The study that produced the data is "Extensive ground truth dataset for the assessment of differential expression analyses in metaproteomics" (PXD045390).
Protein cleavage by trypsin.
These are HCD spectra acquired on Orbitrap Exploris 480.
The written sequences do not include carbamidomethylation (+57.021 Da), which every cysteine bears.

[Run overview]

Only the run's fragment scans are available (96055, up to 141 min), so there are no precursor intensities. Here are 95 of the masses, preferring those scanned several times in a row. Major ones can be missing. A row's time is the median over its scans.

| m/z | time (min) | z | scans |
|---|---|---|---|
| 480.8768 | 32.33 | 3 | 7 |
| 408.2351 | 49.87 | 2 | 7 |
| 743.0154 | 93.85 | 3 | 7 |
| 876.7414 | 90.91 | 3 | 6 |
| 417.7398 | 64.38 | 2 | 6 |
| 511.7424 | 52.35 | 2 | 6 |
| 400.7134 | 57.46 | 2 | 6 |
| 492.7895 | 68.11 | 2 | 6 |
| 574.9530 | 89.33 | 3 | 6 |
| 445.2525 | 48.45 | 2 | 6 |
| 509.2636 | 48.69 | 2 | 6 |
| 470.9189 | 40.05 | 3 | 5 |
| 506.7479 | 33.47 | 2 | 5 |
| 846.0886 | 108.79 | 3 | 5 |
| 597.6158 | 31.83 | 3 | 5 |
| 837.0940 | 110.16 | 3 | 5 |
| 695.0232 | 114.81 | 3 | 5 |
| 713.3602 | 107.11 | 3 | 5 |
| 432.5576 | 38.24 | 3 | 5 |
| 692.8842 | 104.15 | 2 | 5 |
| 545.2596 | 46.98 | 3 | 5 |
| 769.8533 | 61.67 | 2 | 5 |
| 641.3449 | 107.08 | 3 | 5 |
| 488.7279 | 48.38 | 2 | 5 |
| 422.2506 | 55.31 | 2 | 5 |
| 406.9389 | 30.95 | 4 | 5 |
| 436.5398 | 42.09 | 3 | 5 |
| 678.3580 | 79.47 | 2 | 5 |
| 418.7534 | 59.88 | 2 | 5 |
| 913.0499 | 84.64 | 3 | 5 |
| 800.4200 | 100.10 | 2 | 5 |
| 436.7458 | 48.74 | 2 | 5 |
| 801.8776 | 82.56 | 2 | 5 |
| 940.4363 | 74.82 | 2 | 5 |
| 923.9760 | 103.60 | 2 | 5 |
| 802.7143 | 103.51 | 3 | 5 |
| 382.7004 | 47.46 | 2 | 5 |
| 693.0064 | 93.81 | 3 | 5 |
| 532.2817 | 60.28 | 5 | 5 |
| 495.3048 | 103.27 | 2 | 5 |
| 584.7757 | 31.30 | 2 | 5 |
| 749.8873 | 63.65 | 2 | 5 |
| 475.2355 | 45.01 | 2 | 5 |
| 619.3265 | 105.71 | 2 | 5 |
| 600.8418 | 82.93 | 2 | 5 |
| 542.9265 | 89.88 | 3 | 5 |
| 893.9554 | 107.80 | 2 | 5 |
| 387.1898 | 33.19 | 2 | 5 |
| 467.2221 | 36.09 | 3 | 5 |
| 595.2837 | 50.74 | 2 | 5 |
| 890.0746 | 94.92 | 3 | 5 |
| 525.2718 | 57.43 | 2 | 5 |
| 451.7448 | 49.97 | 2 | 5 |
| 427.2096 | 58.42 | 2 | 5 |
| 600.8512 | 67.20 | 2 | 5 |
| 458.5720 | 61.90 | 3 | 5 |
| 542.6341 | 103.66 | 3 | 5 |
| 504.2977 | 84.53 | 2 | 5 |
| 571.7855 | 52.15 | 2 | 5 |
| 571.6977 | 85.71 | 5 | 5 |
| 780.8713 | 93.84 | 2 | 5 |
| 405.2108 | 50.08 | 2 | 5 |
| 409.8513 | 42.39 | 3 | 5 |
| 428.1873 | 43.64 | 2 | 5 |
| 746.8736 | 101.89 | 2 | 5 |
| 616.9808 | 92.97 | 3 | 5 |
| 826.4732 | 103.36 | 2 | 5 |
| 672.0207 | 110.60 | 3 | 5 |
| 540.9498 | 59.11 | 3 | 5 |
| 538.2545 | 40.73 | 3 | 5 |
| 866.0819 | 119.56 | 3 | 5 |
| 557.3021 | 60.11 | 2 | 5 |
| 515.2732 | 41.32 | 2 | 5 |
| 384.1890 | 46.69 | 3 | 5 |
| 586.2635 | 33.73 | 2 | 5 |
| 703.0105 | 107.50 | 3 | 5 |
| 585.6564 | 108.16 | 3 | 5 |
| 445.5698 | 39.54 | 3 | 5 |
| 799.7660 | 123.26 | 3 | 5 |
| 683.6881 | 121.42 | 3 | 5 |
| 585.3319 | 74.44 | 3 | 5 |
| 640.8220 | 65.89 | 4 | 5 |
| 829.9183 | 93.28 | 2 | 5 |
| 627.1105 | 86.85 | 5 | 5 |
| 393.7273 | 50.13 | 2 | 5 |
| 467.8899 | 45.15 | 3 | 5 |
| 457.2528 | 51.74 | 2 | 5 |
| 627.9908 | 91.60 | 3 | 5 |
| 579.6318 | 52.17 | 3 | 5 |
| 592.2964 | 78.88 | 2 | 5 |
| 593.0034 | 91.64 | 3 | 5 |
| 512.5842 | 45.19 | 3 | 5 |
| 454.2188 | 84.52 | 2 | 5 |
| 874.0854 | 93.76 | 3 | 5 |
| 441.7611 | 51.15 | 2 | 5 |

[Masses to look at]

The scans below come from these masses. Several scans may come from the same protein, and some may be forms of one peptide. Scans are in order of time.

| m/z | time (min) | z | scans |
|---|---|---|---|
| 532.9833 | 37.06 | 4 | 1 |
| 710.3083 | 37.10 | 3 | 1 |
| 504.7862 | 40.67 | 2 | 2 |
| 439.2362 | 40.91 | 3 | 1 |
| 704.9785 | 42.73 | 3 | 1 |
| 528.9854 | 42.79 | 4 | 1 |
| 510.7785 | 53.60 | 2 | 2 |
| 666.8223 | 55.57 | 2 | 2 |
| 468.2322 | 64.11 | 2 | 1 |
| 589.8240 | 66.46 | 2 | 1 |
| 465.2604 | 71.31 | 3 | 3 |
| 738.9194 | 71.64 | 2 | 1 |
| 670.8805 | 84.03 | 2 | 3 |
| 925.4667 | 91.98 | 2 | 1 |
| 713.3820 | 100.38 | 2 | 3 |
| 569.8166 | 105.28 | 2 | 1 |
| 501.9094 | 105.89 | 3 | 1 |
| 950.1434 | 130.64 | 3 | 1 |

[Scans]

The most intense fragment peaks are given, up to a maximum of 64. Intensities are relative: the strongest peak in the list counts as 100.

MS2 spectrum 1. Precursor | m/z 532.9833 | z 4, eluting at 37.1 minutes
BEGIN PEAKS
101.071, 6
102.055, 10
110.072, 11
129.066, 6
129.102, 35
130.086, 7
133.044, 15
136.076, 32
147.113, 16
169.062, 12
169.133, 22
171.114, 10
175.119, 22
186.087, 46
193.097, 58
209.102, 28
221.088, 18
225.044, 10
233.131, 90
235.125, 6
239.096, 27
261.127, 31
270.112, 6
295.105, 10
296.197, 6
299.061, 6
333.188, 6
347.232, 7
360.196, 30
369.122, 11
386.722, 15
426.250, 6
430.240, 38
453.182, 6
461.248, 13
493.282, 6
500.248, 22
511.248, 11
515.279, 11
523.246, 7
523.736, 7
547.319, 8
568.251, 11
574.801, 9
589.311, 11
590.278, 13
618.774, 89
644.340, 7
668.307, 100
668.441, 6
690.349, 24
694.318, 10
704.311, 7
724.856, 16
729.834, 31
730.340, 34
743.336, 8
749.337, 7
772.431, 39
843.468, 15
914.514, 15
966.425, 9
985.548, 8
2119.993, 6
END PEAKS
Potential peptides:
1) HAEDM(+15.99)RPLDEQSNCPASR | 90%
Protein: Queuine tRNA-ribosyltransferase (tgt, Q1MGM2, Rhizobium johnstonii)
Matched peaks:
imm(Q): 101.071
imm(E): 102.055
imm(H): 110.072
imm(C(cam)): 133.044
y1: 175.119
b2: 209.102
y3: 333.188
y4: 430.240
b4: 453.182
y5: 590.278
y6: 704.311
Likely also present: GYSGSYAAAPQGTNKK, 3+, precursor 533.93. Ions: y1 147.113, y5 547.319, y7 772.431, y8 843.468, y10 985.548

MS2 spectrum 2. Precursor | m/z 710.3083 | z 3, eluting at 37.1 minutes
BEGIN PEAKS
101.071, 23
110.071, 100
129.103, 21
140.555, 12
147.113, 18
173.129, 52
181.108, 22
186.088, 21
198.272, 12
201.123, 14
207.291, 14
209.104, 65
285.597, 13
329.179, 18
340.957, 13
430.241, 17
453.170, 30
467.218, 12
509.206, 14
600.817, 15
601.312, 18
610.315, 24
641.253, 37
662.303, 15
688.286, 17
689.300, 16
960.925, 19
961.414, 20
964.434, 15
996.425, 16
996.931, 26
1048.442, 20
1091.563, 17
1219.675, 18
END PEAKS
The same neutral mass as scan 1, in a different charge state and at about the same time. The peaks in common include scan 1's b2, b4 and y4.
Potential peptides:
1) HAEDM(+15.99)RPLDEQSNCPASR | 90%
Protein: Queuine tRNA-ribosyltransferase (tgt, Q1MGM2, Rhizobium johnstonii)
Matched peaks:
imm(Q): 101.071
imm(H): 110.071
a2: 181.108
b2: 209.104
y4: 430.241
b4: 453.170
y16²⁺: 960.925
y17-CH4SO²⁺: 964.434
y17²⁺: 996.425
y17²⁺ isotope: 996.931
y9: 1048.442

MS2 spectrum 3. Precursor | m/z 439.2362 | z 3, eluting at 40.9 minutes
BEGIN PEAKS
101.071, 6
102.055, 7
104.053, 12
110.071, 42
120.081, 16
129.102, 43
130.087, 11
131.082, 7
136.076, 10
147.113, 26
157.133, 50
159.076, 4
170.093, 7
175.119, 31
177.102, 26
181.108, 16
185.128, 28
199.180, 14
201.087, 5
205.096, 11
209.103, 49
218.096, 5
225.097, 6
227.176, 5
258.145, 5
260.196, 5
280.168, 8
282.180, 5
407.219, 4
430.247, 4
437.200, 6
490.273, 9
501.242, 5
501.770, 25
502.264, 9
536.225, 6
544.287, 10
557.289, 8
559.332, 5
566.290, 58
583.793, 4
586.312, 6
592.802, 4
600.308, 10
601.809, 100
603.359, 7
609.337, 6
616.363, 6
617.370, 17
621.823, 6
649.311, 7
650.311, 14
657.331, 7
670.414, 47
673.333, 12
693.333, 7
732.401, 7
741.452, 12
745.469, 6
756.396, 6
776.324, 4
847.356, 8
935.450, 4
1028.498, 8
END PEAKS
Potential peptides:
1) IAETQVDRVER | 90%
Protein: Corrinoid adenosyltransferase (RL4317, Q1MB79, Rhizobium johnstonii)
Matched peaks:
imm(Q): 101.071
imm(E): 102.055
a2: 157.133
y1: 175.119
b2: 185.128
y4²⁺: 280.168
y8²⁺: 501.770
y9-H2O²⁺: 557.289
y4: 559.332
y9²⁺: 566.290
y10-H2O²⁺: 592.802
y10²⁺: 601.809
y5-NH3: 657.331
y6-NH3: 756.396
Likely also present: HAPALLEK, 2+, precursor 439.76. Ions: y1 147.113, b2 209.103, b5 490.273, b6 603.359, y6 670.414, b7 732.401, y7 741.452

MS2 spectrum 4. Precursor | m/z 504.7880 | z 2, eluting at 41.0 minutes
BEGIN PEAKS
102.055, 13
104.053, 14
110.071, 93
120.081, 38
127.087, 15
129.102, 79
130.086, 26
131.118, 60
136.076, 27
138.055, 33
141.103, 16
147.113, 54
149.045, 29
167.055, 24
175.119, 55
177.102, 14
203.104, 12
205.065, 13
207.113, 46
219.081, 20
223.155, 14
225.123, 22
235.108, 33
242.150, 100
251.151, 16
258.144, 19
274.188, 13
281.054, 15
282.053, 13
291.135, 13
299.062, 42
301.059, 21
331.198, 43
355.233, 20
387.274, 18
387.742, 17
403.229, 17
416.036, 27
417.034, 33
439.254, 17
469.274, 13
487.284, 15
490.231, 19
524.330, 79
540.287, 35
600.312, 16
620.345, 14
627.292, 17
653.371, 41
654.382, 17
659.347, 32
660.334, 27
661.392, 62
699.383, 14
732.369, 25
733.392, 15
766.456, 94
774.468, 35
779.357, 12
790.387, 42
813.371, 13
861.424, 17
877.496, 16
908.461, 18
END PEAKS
Potential peptides:
1) AYLHHLVR | 99%
Protein: Queuine tRNA-ribosyltransferase (tgt, Q1MGM2, Rhizobium johnstonii)
Matched peaks:
imm(H): 110.071
imm(Y): 136.076
y1: 175.119
a2: 207.113
b2: 235.108
y2: 274.188
y5²⁺: 331.198
y3: 387.274
y6²⁺: 387.742
y7²⁺: 469.274
y4: 524.330
y5: 661.392
y6: 774.468

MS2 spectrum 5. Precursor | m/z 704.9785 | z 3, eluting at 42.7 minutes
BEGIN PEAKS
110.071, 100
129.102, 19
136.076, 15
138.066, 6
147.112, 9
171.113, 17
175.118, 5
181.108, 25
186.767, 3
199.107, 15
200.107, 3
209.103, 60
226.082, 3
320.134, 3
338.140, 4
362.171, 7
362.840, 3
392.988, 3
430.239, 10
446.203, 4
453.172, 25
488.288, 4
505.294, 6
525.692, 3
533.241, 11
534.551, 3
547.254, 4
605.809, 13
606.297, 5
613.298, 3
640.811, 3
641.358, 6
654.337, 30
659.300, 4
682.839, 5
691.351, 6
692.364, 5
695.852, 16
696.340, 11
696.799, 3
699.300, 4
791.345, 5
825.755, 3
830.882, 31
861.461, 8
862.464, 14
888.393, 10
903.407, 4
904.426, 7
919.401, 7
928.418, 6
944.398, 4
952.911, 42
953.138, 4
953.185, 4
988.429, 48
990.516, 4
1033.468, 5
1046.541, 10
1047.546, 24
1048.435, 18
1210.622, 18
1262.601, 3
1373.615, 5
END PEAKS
Against scan 2, the neutral mass is about 15.99 Da lighter. Recurring here: scan 2's b2, b4, y4 and y9. Moved by the same mass, divided by the ion's charge: scan 2's y16²⁺ to 952.911, y17²⁺ to 988.429.
Potential peptides:
1) HAEDMRPLDEQSNCPASR | 99%
Protein: Queuine tRNA-ribosyltransferase (tgt, Q1MGM2, Rhizobium johnstonii)
Matched peaks:
imm(H): 110.071
y1: 175.118
a2: 181.108
b2: 209.103
b3-H2O: 320.134
b3: 338.140
y4: 430.239
b4: 453.172
b9²⁺: 533.241
b12-NH3²⁺: 696.799
parent-NH3³⁺: 699.300
y7: 791.345
y14²⁺: 830.882
y15²⁺: 888.393
y8: 919.401
y16-NH3²⁺: 944.398
y16²⁺: 952.911
y17²⁺: 988.429
y9: 1048.435
y12: 1373.615
Likely also present: TPYGQGLADETKK, 2+, precursor 704.36. Ions: y1 147.112, b2 199.107, b3 362.171, y4 505.294, y8 861.461, y10 1046.541

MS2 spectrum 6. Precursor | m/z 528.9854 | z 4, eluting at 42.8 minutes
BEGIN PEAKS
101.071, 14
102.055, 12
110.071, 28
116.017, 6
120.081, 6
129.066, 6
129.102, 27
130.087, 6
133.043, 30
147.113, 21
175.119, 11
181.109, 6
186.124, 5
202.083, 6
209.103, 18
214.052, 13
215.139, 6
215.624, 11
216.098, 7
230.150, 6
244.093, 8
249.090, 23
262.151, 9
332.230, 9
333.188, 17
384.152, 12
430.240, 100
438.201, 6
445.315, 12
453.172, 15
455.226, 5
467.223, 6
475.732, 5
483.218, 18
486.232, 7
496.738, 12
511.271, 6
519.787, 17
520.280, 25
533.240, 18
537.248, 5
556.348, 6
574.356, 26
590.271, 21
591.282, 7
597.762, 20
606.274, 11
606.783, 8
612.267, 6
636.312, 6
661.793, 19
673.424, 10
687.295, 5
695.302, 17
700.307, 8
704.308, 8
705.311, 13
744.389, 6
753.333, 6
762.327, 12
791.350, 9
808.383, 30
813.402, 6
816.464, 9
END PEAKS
The same neutral mass as scan 5, in a different charge state and at about the same time. Recurring here: that scan's b2, b4, b9²⁺, y1, y4 and y7.
Potential peptides:
1) HAEDMRPLDEQSNCPASR | 99%
Protein: Queuine tRNA-ribosyltransferase (tgt, Q1MGM2, Rhizobium johnstonii)
Matched peaks:
imm(Q): 101.071
imm(E): 102.055
imm(H): 110.071
imm(C(cam)): 133.043
y1: 175.119
a2: 181.109
SN internal: 202.083
b2: 209.103
y4²⁺: 215.624
QS internal: 216.098
y2: 262.151
y3: 333.188
y4: 430.240
b4: 453.172
b8²⁺: 475.732
b9²⁺: 533.240
y5: 590.271
b10²⁺: 597.762
b11²⁺: 661.793
y6: 704.308
b12²⁺: 705.311
b13²⁺: 762.327
y7: 791.350

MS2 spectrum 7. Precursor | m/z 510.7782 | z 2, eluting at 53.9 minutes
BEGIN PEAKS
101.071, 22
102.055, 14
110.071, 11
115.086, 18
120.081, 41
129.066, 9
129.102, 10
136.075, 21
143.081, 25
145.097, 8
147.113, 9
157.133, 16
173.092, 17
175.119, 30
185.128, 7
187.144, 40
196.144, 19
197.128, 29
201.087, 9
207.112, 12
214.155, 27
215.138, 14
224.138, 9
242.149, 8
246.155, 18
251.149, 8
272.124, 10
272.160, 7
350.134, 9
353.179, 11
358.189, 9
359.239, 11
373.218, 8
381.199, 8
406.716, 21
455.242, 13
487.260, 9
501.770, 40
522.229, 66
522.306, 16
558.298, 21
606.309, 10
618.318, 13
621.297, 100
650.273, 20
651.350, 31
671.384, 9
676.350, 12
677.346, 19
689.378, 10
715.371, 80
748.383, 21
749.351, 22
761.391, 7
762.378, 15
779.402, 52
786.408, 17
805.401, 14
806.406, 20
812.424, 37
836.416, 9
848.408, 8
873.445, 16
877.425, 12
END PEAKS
Potential peptides:
1) QIQEYIAR | 99%
Protein: GntR family transcriptional regulator (pRL100269, Q1M7N4, Rhizobium johnstonii)
Matched peaks:
a1: 101.071
imm(E): 102.055
imm(Y): 136.075
y1: 175.119
a2: 214.155
b2-H2O: 224.138
b2: 242.149
y2: 246.155
b3-NH3: 353.179
y3: 359.239
y6-H2O²⁺: 381.199
parent-H2O²⁺: 501.770
y4: 522.306
y5: 651.350
y6-H2O: 761.391
y6-NH3: 762.378
y6: 779.402
Likely also present: RSYDVPPPGGESLR, 3+, precursor 510.59. Ions: b4 522.229, y6 618.318, b5 621.297, y7 715.371, y8 812.424

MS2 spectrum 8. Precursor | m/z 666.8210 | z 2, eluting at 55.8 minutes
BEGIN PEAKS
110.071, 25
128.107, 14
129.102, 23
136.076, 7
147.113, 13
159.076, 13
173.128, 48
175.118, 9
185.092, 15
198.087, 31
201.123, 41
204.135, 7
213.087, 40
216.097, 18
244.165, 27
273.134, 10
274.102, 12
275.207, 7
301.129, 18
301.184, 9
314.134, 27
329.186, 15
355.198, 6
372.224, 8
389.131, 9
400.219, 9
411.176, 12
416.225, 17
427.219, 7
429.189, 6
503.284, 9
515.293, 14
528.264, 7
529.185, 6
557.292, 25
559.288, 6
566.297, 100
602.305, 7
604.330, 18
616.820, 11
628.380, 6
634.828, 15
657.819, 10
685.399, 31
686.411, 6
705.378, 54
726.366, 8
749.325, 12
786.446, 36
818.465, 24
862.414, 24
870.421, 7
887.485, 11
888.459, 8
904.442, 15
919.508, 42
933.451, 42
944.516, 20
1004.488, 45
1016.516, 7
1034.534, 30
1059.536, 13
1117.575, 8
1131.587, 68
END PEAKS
Potential peptides:
1) TGDDGTTGLVSGPR | 99%
Protein: Corrinoid adenosyltransferase (RL4317, Q1MB79, Rhizobium johnstonii)
Matched peaks:
b2: 159.076
y1: 175.118
b3: 274.102
b4: 389.131
y4: 416.225
y5: 515.293
b6-H2O: 529.185
y6: 628.380
parent-H2O²⁺: 657.819
y7: 685.399
y8: 786.446
y9: 887.485
y10: 944.516
y11: 1059.536
Likely also present: VTPDTLTTGTTPK, 2+, precursor 666.36. Ions: y1 147.113, b2 201.123, y2 244.165, y5 503.284, y6 604.330, y7 705.378, y8 818.465, y9 919.508, y10 1034.534, y11 1131.587

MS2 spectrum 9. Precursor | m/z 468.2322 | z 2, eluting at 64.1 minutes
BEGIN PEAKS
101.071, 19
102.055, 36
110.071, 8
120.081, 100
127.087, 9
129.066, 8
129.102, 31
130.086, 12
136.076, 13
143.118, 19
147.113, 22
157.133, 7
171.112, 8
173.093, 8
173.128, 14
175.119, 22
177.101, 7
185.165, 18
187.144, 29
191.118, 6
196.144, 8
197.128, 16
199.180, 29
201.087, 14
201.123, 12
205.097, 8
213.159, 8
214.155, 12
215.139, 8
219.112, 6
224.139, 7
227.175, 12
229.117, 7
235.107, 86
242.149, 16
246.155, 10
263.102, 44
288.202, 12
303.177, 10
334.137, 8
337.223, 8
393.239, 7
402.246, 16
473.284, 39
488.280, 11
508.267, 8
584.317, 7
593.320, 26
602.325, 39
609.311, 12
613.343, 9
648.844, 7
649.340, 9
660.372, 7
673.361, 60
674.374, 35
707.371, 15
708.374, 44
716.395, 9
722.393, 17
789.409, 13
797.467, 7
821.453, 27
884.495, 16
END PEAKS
Potential peptides:
1) DFAEAVAGR | 99%
Protein: GntR family transcriptional regulator (pRL100269, Q1M7N4, Rhizobium johnstonii)
Matched peaks:
imm(E): 102.055
imm(F): 120.081
y1: 175.119
a2: 235.107
AVA internal: 242.149
b2: 263.102
y3: 303.177
b3: 334.137
y4: 402.246
y5: 473.284
y6-H2O: 584.317
y6: 602.325
y7: 673.361

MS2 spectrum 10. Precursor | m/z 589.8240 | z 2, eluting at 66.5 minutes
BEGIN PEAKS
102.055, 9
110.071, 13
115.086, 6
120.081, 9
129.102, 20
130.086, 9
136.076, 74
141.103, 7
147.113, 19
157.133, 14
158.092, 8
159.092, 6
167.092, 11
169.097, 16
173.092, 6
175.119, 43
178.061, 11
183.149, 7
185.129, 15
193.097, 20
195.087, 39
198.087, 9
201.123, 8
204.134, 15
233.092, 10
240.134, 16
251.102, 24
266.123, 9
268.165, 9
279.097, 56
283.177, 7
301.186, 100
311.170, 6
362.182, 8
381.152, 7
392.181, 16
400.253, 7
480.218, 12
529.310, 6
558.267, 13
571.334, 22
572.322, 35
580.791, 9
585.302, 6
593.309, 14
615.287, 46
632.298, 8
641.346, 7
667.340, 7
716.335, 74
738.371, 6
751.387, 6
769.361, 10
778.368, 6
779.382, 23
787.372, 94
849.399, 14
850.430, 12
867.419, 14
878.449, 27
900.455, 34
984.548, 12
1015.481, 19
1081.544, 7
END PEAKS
Potential peptides:
1) GHADVLWVPGK | 90%
Protein: Corrinoid adenosyltransferase (RL4317, Q1MB79, Rhizobium johnstonii)
Matched peaks:
imm(H): 110.071
y1-H2O: 129.102
y1-NH3: 130.086
y1: 147.113
imm(W): 159.092
a2: 167.092
b2: 195.087
y2: 204.134
b3: 266.123
y3-H2O: 283.177
y3: 301.186
b4: 381.152
y4: 400.253
b5: 480.218
a7: 751.387
b7: 779.382
b8: 878.449
y9: 984.548
Likely also present: YDIATGGYYR, 2+, precursor 589.78. Ions: y1 175.119, b2 279.097, b3 392.181, y4 558.267, y5 615.287, y6 716.335, y7 787.372, y8 900.455, y9 1015.481

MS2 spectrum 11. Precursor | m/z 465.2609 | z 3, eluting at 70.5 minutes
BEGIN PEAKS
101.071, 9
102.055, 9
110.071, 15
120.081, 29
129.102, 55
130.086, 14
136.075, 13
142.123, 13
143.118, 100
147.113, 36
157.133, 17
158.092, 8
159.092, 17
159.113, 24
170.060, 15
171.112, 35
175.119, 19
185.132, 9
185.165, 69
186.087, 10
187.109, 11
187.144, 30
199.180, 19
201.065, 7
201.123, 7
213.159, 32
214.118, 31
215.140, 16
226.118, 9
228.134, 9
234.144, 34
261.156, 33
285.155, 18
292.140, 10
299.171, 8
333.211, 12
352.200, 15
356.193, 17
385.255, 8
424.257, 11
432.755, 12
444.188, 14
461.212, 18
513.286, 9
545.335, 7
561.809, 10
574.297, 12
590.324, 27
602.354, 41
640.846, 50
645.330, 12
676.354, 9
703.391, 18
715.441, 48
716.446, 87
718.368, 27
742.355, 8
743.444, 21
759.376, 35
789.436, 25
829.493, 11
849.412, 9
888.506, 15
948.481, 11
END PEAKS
Potential peptides:
1) LTGPHVLDEVVSK | 99%
Protein: Uncharacterized protein (pRL100020, Q1M8A6, Rhizobium johnstonii)
Matched peaks:
imm(E): 102.055
imm(H): 110.071
y1-H2O: 129.102
y1-NH3: 130.086
y1: 147.113
a2: 187.144
b2: 215.140
y2: 234.144
GPH internal: 292.140
y3: 333.211
y9²⁺: 513.286
y10²⁺: 561.809
y11²⁺: 590.324
y12²⁺: 640.846
y6: 676.354
y7: 789.436
y8: 888.506

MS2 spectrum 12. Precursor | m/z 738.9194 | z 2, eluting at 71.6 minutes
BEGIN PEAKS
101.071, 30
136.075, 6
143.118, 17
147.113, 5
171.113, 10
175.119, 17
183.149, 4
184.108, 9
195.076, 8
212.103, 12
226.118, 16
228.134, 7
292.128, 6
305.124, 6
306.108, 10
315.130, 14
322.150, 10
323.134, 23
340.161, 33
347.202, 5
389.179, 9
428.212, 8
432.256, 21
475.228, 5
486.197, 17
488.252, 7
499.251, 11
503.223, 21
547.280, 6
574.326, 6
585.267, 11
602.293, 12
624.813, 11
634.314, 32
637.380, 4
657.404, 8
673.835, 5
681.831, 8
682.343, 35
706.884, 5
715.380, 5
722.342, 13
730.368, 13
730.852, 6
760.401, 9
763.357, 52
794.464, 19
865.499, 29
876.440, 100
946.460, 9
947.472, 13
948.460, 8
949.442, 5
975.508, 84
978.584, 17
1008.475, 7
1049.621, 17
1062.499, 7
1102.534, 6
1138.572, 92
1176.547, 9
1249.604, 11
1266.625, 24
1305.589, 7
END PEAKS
Potential peptides:
1) ADQLAIAHAAQIVR | 90%
Protein: GntR family transcriptional regulator (pRL100269, Q1M7N4, Rhizobium johnstonii)
Matched peaks:
imm(Q): 101.071
y1: 175.119
b3: 315.130
b4: 428.212
b5: 499.251
y6: 657.404
y7: 794.464
y8: 865.499
y9: 978.584
y10: 1049.621
Likely also present: NPQYVLESDGSLR, 2+, precursor 739.37. Ions: b2 212.103, b3 340.161, y4 432.256, b4 503.223, y5 547.280, b5 602.293, y6 634.314, b6 715.380, y7 763.357, y8 876.440, y9 975.508, y10 1138.572, y11 1266.625

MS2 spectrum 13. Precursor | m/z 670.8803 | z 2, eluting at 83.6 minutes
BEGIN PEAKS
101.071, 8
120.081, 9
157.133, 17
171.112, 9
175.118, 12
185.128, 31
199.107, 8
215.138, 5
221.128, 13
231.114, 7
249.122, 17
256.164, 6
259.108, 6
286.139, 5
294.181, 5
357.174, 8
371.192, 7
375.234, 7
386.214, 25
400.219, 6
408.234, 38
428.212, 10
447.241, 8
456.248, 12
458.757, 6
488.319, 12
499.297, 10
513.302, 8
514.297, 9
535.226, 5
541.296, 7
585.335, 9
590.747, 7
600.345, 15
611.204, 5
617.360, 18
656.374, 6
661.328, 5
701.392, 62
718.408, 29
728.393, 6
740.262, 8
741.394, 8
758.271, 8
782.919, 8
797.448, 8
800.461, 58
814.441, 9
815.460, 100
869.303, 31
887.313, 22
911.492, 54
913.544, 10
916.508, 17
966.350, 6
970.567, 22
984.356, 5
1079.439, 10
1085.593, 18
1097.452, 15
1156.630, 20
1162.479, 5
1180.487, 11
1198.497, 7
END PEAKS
Potential peptides:
1) LAADGLVTTLPNR | 99%
Protein: GntR family transcriptional regulator (pRL100269, Q1M7N4, Rhizobium johnstonii)
Matched peaks:
a2: 157.133
y1: 175.118
b2: 185.128
b3: 256.164
DGL internal: 286.139
ADGL internal: 357.174
b4: 371.192
y3: 386.214
a5: 400.219
b5: 428.212
y4: 499.297
a6: 513.302
b6: 541.296
y5: 600.345
y6: 701.392
y7: 800.461
y8: 913.544
y9: 970.567
y10: 1085.593
y11: 1156.630
Likely also present: EFDGGHDEPLTPTEIVTR, 3+, precursor 671.66. Ions: y3 375.234, y4 488.319, y5 617.360, y6 718.408, b7 758.271, y7 815.460, b8 887.313, y8 916.508, b10 1097.452, b11 1198.497

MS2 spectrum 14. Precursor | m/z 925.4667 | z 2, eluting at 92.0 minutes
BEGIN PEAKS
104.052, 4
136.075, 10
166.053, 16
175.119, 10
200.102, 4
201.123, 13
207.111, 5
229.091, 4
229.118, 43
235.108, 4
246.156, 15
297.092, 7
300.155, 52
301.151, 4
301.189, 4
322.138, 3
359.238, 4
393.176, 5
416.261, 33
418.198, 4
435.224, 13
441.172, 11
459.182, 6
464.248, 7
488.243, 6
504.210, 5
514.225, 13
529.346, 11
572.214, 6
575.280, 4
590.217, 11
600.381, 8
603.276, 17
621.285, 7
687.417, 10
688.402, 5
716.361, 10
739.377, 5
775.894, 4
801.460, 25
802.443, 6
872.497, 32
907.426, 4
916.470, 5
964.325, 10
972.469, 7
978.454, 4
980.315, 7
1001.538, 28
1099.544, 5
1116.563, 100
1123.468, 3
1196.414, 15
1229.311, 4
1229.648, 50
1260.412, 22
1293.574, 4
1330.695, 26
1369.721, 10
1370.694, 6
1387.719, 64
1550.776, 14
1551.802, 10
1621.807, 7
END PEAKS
Potential peptides:
1) VEAYGTIDEANSAIGLAR | 99%
Protein: Corrinoid adenosyltransferase (RL4317, Q1MB79, Rhizobium johnstonii)
Matched peaks:
imm(Y): 136.075
y1: 175.119
a2: 201.123
AY-CO internal: 207.111
b2: 229.118
AY internal: 235.108
y2: 246.156
b3: 300.155
YGT internal: 322.138
y3: 359.238
AYGT internal: 393.176
y4: 416.261
YGTI internal: 435.224
y5: 529.346
y6: 600.381
b6-H2O: 603.276
b6: 621.285
y7: 687.417
b7-H2O: 716.361
y15²⁺: 775.894
y8: 801.460
y9: 872.497
parent-H2O²⁺: 916.470
y10: 1001.538
y11-NH3: 1099.544
y11: 1116.563
y12: 1229.648
y13: 1330.695
y14-NH3: 1370.694
y14: 1387.719
y15: 1550.776
y16: 1621.807

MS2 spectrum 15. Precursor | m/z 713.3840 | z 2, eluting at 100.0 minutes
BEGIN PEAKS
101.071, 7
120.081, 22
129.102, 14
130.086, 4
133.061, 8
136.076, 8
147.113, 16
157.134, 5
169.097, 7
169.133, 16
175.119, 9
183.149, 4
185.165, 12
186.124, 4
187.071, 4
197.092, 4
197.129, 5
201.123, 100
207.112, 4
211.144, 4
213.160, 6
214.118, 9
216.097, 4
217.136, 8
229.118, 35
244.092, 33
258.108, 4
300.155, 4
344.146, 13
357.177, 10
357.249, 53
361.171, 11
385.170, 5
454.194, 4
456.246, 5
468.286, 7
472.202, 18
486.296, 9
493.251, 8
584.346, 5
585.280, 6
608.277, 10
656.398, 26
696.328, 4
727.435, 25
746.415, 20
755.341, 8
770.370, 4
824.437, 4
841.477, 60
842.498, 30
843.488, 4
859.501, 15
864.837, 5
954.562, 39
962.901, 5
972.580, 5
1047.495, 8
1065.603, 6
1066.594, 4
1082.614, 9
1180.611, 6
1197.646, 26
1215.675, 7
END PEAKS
Potential peptides:
1) DIDQLNAGLEPLK | 99%
Protein: Corrinoid adenosyltransferase (RL4317, Q1MB79, Rhizobium johnstonii)
Matched peaks:
imm(Q): 101.071
y1-H2O: 129.102
y1-NH3: 130.086
y1: 147.113
PL-CO internal: 183.149
a2: 201.123
PL internal: 211.144
DQ-CO internal: 216.097
b2: 229.118
DQ internal: 244.092
GLE internal: 300.155
b3: 344.146
IDQ internal: 357.177
y3: 357.249
b4-H2O: 454.194
y4-H2O: 468.286
b4: 472.202
y4: 486.296
y6: 656.398
y7: 727.435
b7: 770.370
y8: 841.477
y9: 954.562
y10-NH3: 1065.603
y10: 1082.614
y11-NH3: 1180.611
y11: 1197.646

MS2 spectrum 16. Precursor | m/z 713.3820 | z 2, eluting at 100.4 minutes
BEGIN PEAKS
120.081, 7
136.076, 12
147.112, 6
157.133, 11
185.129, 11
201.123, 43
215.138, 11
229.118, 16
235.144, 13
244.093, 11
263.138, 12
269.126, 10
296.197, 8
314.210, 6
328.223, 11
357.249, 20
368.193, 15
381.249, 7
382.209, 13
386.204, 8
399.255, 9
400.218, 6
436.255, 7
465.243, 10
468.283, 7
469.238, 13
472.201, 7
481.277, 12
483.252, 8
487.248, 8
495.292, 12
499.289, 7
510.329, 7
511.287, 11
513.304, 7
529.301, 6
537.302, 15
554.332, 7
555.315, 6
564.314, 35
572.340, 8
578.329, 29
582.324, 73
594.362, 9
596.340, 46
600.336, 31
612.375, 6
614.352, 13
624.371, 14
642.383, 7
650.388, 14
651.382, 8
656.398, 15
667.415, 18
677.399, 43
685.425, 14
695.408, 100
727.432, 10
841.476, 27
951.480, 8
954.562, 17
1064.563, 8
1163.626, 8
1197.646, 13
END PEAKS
The same precursor as scan 15 and at about the same time. Recurring here: that scan's b4, y1, y3, y6, y7, y8, y9 and y11.
Potential peptides:
1) DIDQLNAGLEPLK | 99%
Protein: Corrinoid adenosyltransferase (RL4317, Q1MB79, Rhizobium johnstonii)
Matched peaks:
y1: 147.112
a2: 201.123
b2: 229.118
y3: 357.249
y4-H2O: 468.283
b4: 472.201
y6: 656.398
y7: 727.432
y8: 841.476
y9: 954.562
y11: 1197.646
Likely also present: YVVLEDGTAIFAK, 2+, precursor 713.38. Ions: b2 263.138, y6 650.388, y9 951.480, y10 1064.563, y11 1163.626

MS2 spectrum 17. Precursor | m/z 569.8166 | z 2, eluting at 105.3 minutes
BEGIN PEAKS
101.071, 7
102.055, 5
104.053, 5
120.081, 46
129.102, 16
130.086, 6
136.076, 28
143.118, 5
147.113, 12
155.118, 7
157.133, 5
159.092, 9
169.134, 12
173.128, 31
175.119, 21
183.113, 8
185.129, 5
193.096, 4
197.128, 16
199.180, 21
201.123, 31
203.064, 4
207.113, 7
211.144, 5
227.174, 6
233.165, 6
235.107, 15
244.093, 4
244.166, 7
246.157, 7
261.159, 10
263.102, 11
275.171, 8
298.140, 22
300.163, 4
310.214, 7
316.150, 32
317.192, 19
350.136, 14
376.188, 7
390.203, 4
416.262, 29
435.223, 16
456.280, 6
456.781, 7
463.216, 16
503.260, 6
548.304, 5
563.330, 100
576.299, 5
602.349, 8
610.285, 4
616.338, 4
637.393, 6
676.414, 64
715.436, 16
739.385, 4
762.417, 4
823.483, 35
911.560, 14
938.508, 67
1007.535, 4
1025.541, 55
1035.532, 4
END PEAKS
Potential peptides:
1) LSDFLFVAAR | 99%
Protein: Corrinoid adenosyltransferase (RL4317, Q1MB79, Rhizobium johnstonii)
Matched peaks:
imm(F): 120.081
a2: 173.128
y1: 175.119
b2-H2O: 183.113
b2: 201.123
SD internal: 203.064
FL-CO internal: 233.165
DF-CO internal: 235.107
y2: 246.157
FL internal: 261.159
DF internal: 263.102
b3-H2O: 298.140
y3-NH3: 300.163
b3: 316.150
y3: 317.192
SDF internal: 350.136
DFL internal: 376.188
y4: 416.262
a4: 435.223
b4: 463.216
a5: 548.304
y5: 563.330
b5: 576.299
y6: 676.414
y7: 823.483
y8: 938.508
y9-H2O: 1007.535
y9: 1025.541

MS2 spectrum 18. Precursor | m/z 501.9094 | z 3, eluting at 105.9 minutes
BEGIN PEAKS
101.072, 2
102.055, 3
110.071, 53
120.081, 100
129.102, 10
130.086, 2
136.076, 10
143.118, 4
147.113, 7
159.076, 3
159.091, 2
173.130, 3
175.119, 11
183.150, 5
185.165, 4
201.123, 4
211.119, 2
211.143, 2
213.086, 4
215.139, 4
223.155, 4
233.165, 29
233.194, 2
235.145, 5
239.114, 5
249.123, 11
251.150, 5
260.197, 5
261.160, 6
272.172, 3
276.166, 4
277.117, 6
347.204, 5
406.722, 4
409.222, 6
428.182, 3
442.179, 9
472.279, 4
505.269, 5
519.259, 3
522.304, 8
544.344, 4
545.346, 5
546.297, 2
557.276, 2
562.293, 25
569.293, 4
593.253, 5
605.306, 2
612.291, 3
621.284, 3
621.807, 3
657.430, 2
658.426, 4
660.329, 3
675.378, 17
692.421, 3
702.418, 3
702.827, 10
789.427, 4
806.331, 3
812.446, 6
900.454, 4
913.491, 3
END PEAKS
Potential peptides: no confident match
Several fragments fit a peptide of similar m/z: FLPPITHPDAAHLHLTGTGLTHLGSAATR, 6+, precursor 501.27. Ions: y1 175.119, b2 261.160, y2 276.166, y3 347.204, y5 505.269, y6 562.293, y7 675.378, y9 913.491

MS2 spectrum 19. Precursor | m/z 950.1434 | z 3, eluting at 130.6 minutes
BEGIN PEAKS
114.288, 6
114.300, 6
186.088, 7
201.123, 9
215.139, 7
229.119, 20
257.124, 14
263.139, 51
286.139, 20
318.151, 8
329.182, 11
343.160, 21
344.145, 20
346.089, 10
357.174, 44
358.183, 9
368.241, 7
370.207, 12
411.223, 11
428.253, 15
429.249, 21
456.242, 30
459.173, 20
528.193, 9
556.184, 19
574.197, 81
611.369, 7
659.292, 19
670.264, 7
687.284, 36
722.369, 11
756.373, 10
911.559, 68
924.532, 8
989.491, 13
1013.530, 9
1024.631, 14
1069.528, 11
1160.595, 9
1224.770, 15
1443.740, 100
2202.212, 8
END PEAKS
Potential peptides: no peptide assigned

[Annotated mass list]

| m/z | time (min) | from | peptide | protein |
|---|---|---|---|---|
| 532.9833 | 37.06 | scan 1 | HAEDM(+15.99)RPLDEQSNCPASR | tgt |
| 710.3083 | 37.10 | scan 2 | HAEDM(+15.99)RPLDEQSNCPASR | tgt |
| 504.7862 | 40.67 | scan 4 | AYLHHLVR | tgt |
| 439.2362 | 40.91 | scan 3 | IAETQVDRVER | Corrinoid adenosyltransferase (Q1MB79) |
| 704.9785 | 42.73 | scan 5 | HAEDMRPLDEQSNCPASR | tgt |
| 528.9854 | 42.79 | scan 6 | HAEDMRPLDEQSNCPASR | tgt |
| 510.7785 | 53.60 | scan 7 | QIQEYIAR | GntR family transcriptional regulator (Q1M7N4) |
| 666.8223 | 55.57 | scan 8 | TGDDGTTGLVSGPR | Corrinoid adenosyltransferase (Q1MB79) |
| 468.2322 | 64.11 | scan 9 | DFAEAVAGR | GntR family transcriptional regulator (Q1M7N4) |
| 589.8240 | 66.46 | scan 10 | GHADVLWVPGK | Corrinoid adenosyltransferase (Q1MB79) |
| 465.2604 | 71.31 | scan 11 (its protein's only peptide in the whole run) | LTGPHVLDEVVSK | Uncharacterized protein (Q1M8A6) (rests on one peptide) |
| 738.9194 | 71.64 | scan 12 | ADQLAIAHAAQIVR | GntR family transcriptional regulator (Q1M7N4) |
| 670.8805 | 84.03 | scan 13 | LAADGLVTTLPNR | GntR family transcriptional regulator (Q1M7N4) |
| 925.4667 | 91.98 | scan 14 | VEAYGTIDEANSAIGLAR | Corrinoid adenosyltransferase (Q1MB79) |
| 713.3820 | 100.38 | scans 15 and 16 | DIDQLNAGLEPLK | Corrinoid adenosyltransferase (Q1MB79) |
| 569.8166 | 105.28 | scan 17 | LSDFLFVAAR | Corrinoid adenosyltransferase (Q1MB79) |
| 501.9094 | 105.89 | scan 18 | not assigned | - |
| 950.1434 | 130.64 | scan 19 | not assigned | - |

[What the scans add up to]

- Scans 1, 2, 4, 5 and 6: 2 peptides of Queuine tRNA-ribosyltransferase (tgt, Q1MGM2, Rhizobium johnstonii). These scans cover residues 294-311 and 316-323 of its 376 residues.
- Scans 3, 8, 10, 14, 15, 16 and 17: 6 peptides of Corrinoid adenosyltransferase (RL4317, Q1MB79, Rhizobium johnstonii). These scans cover residues 11-24, 32-49, 92-115, 165-174 and 180-190 of its 192 residues.
- Scans 7, 9, 12 and 13: 4 peptides of GntR family transcriptional regulator (pRL100269, Q1M7N4, Rhizobium johnstonii). These scans cover residues 60-72, 120-128 and 202-223 of its 234 residues.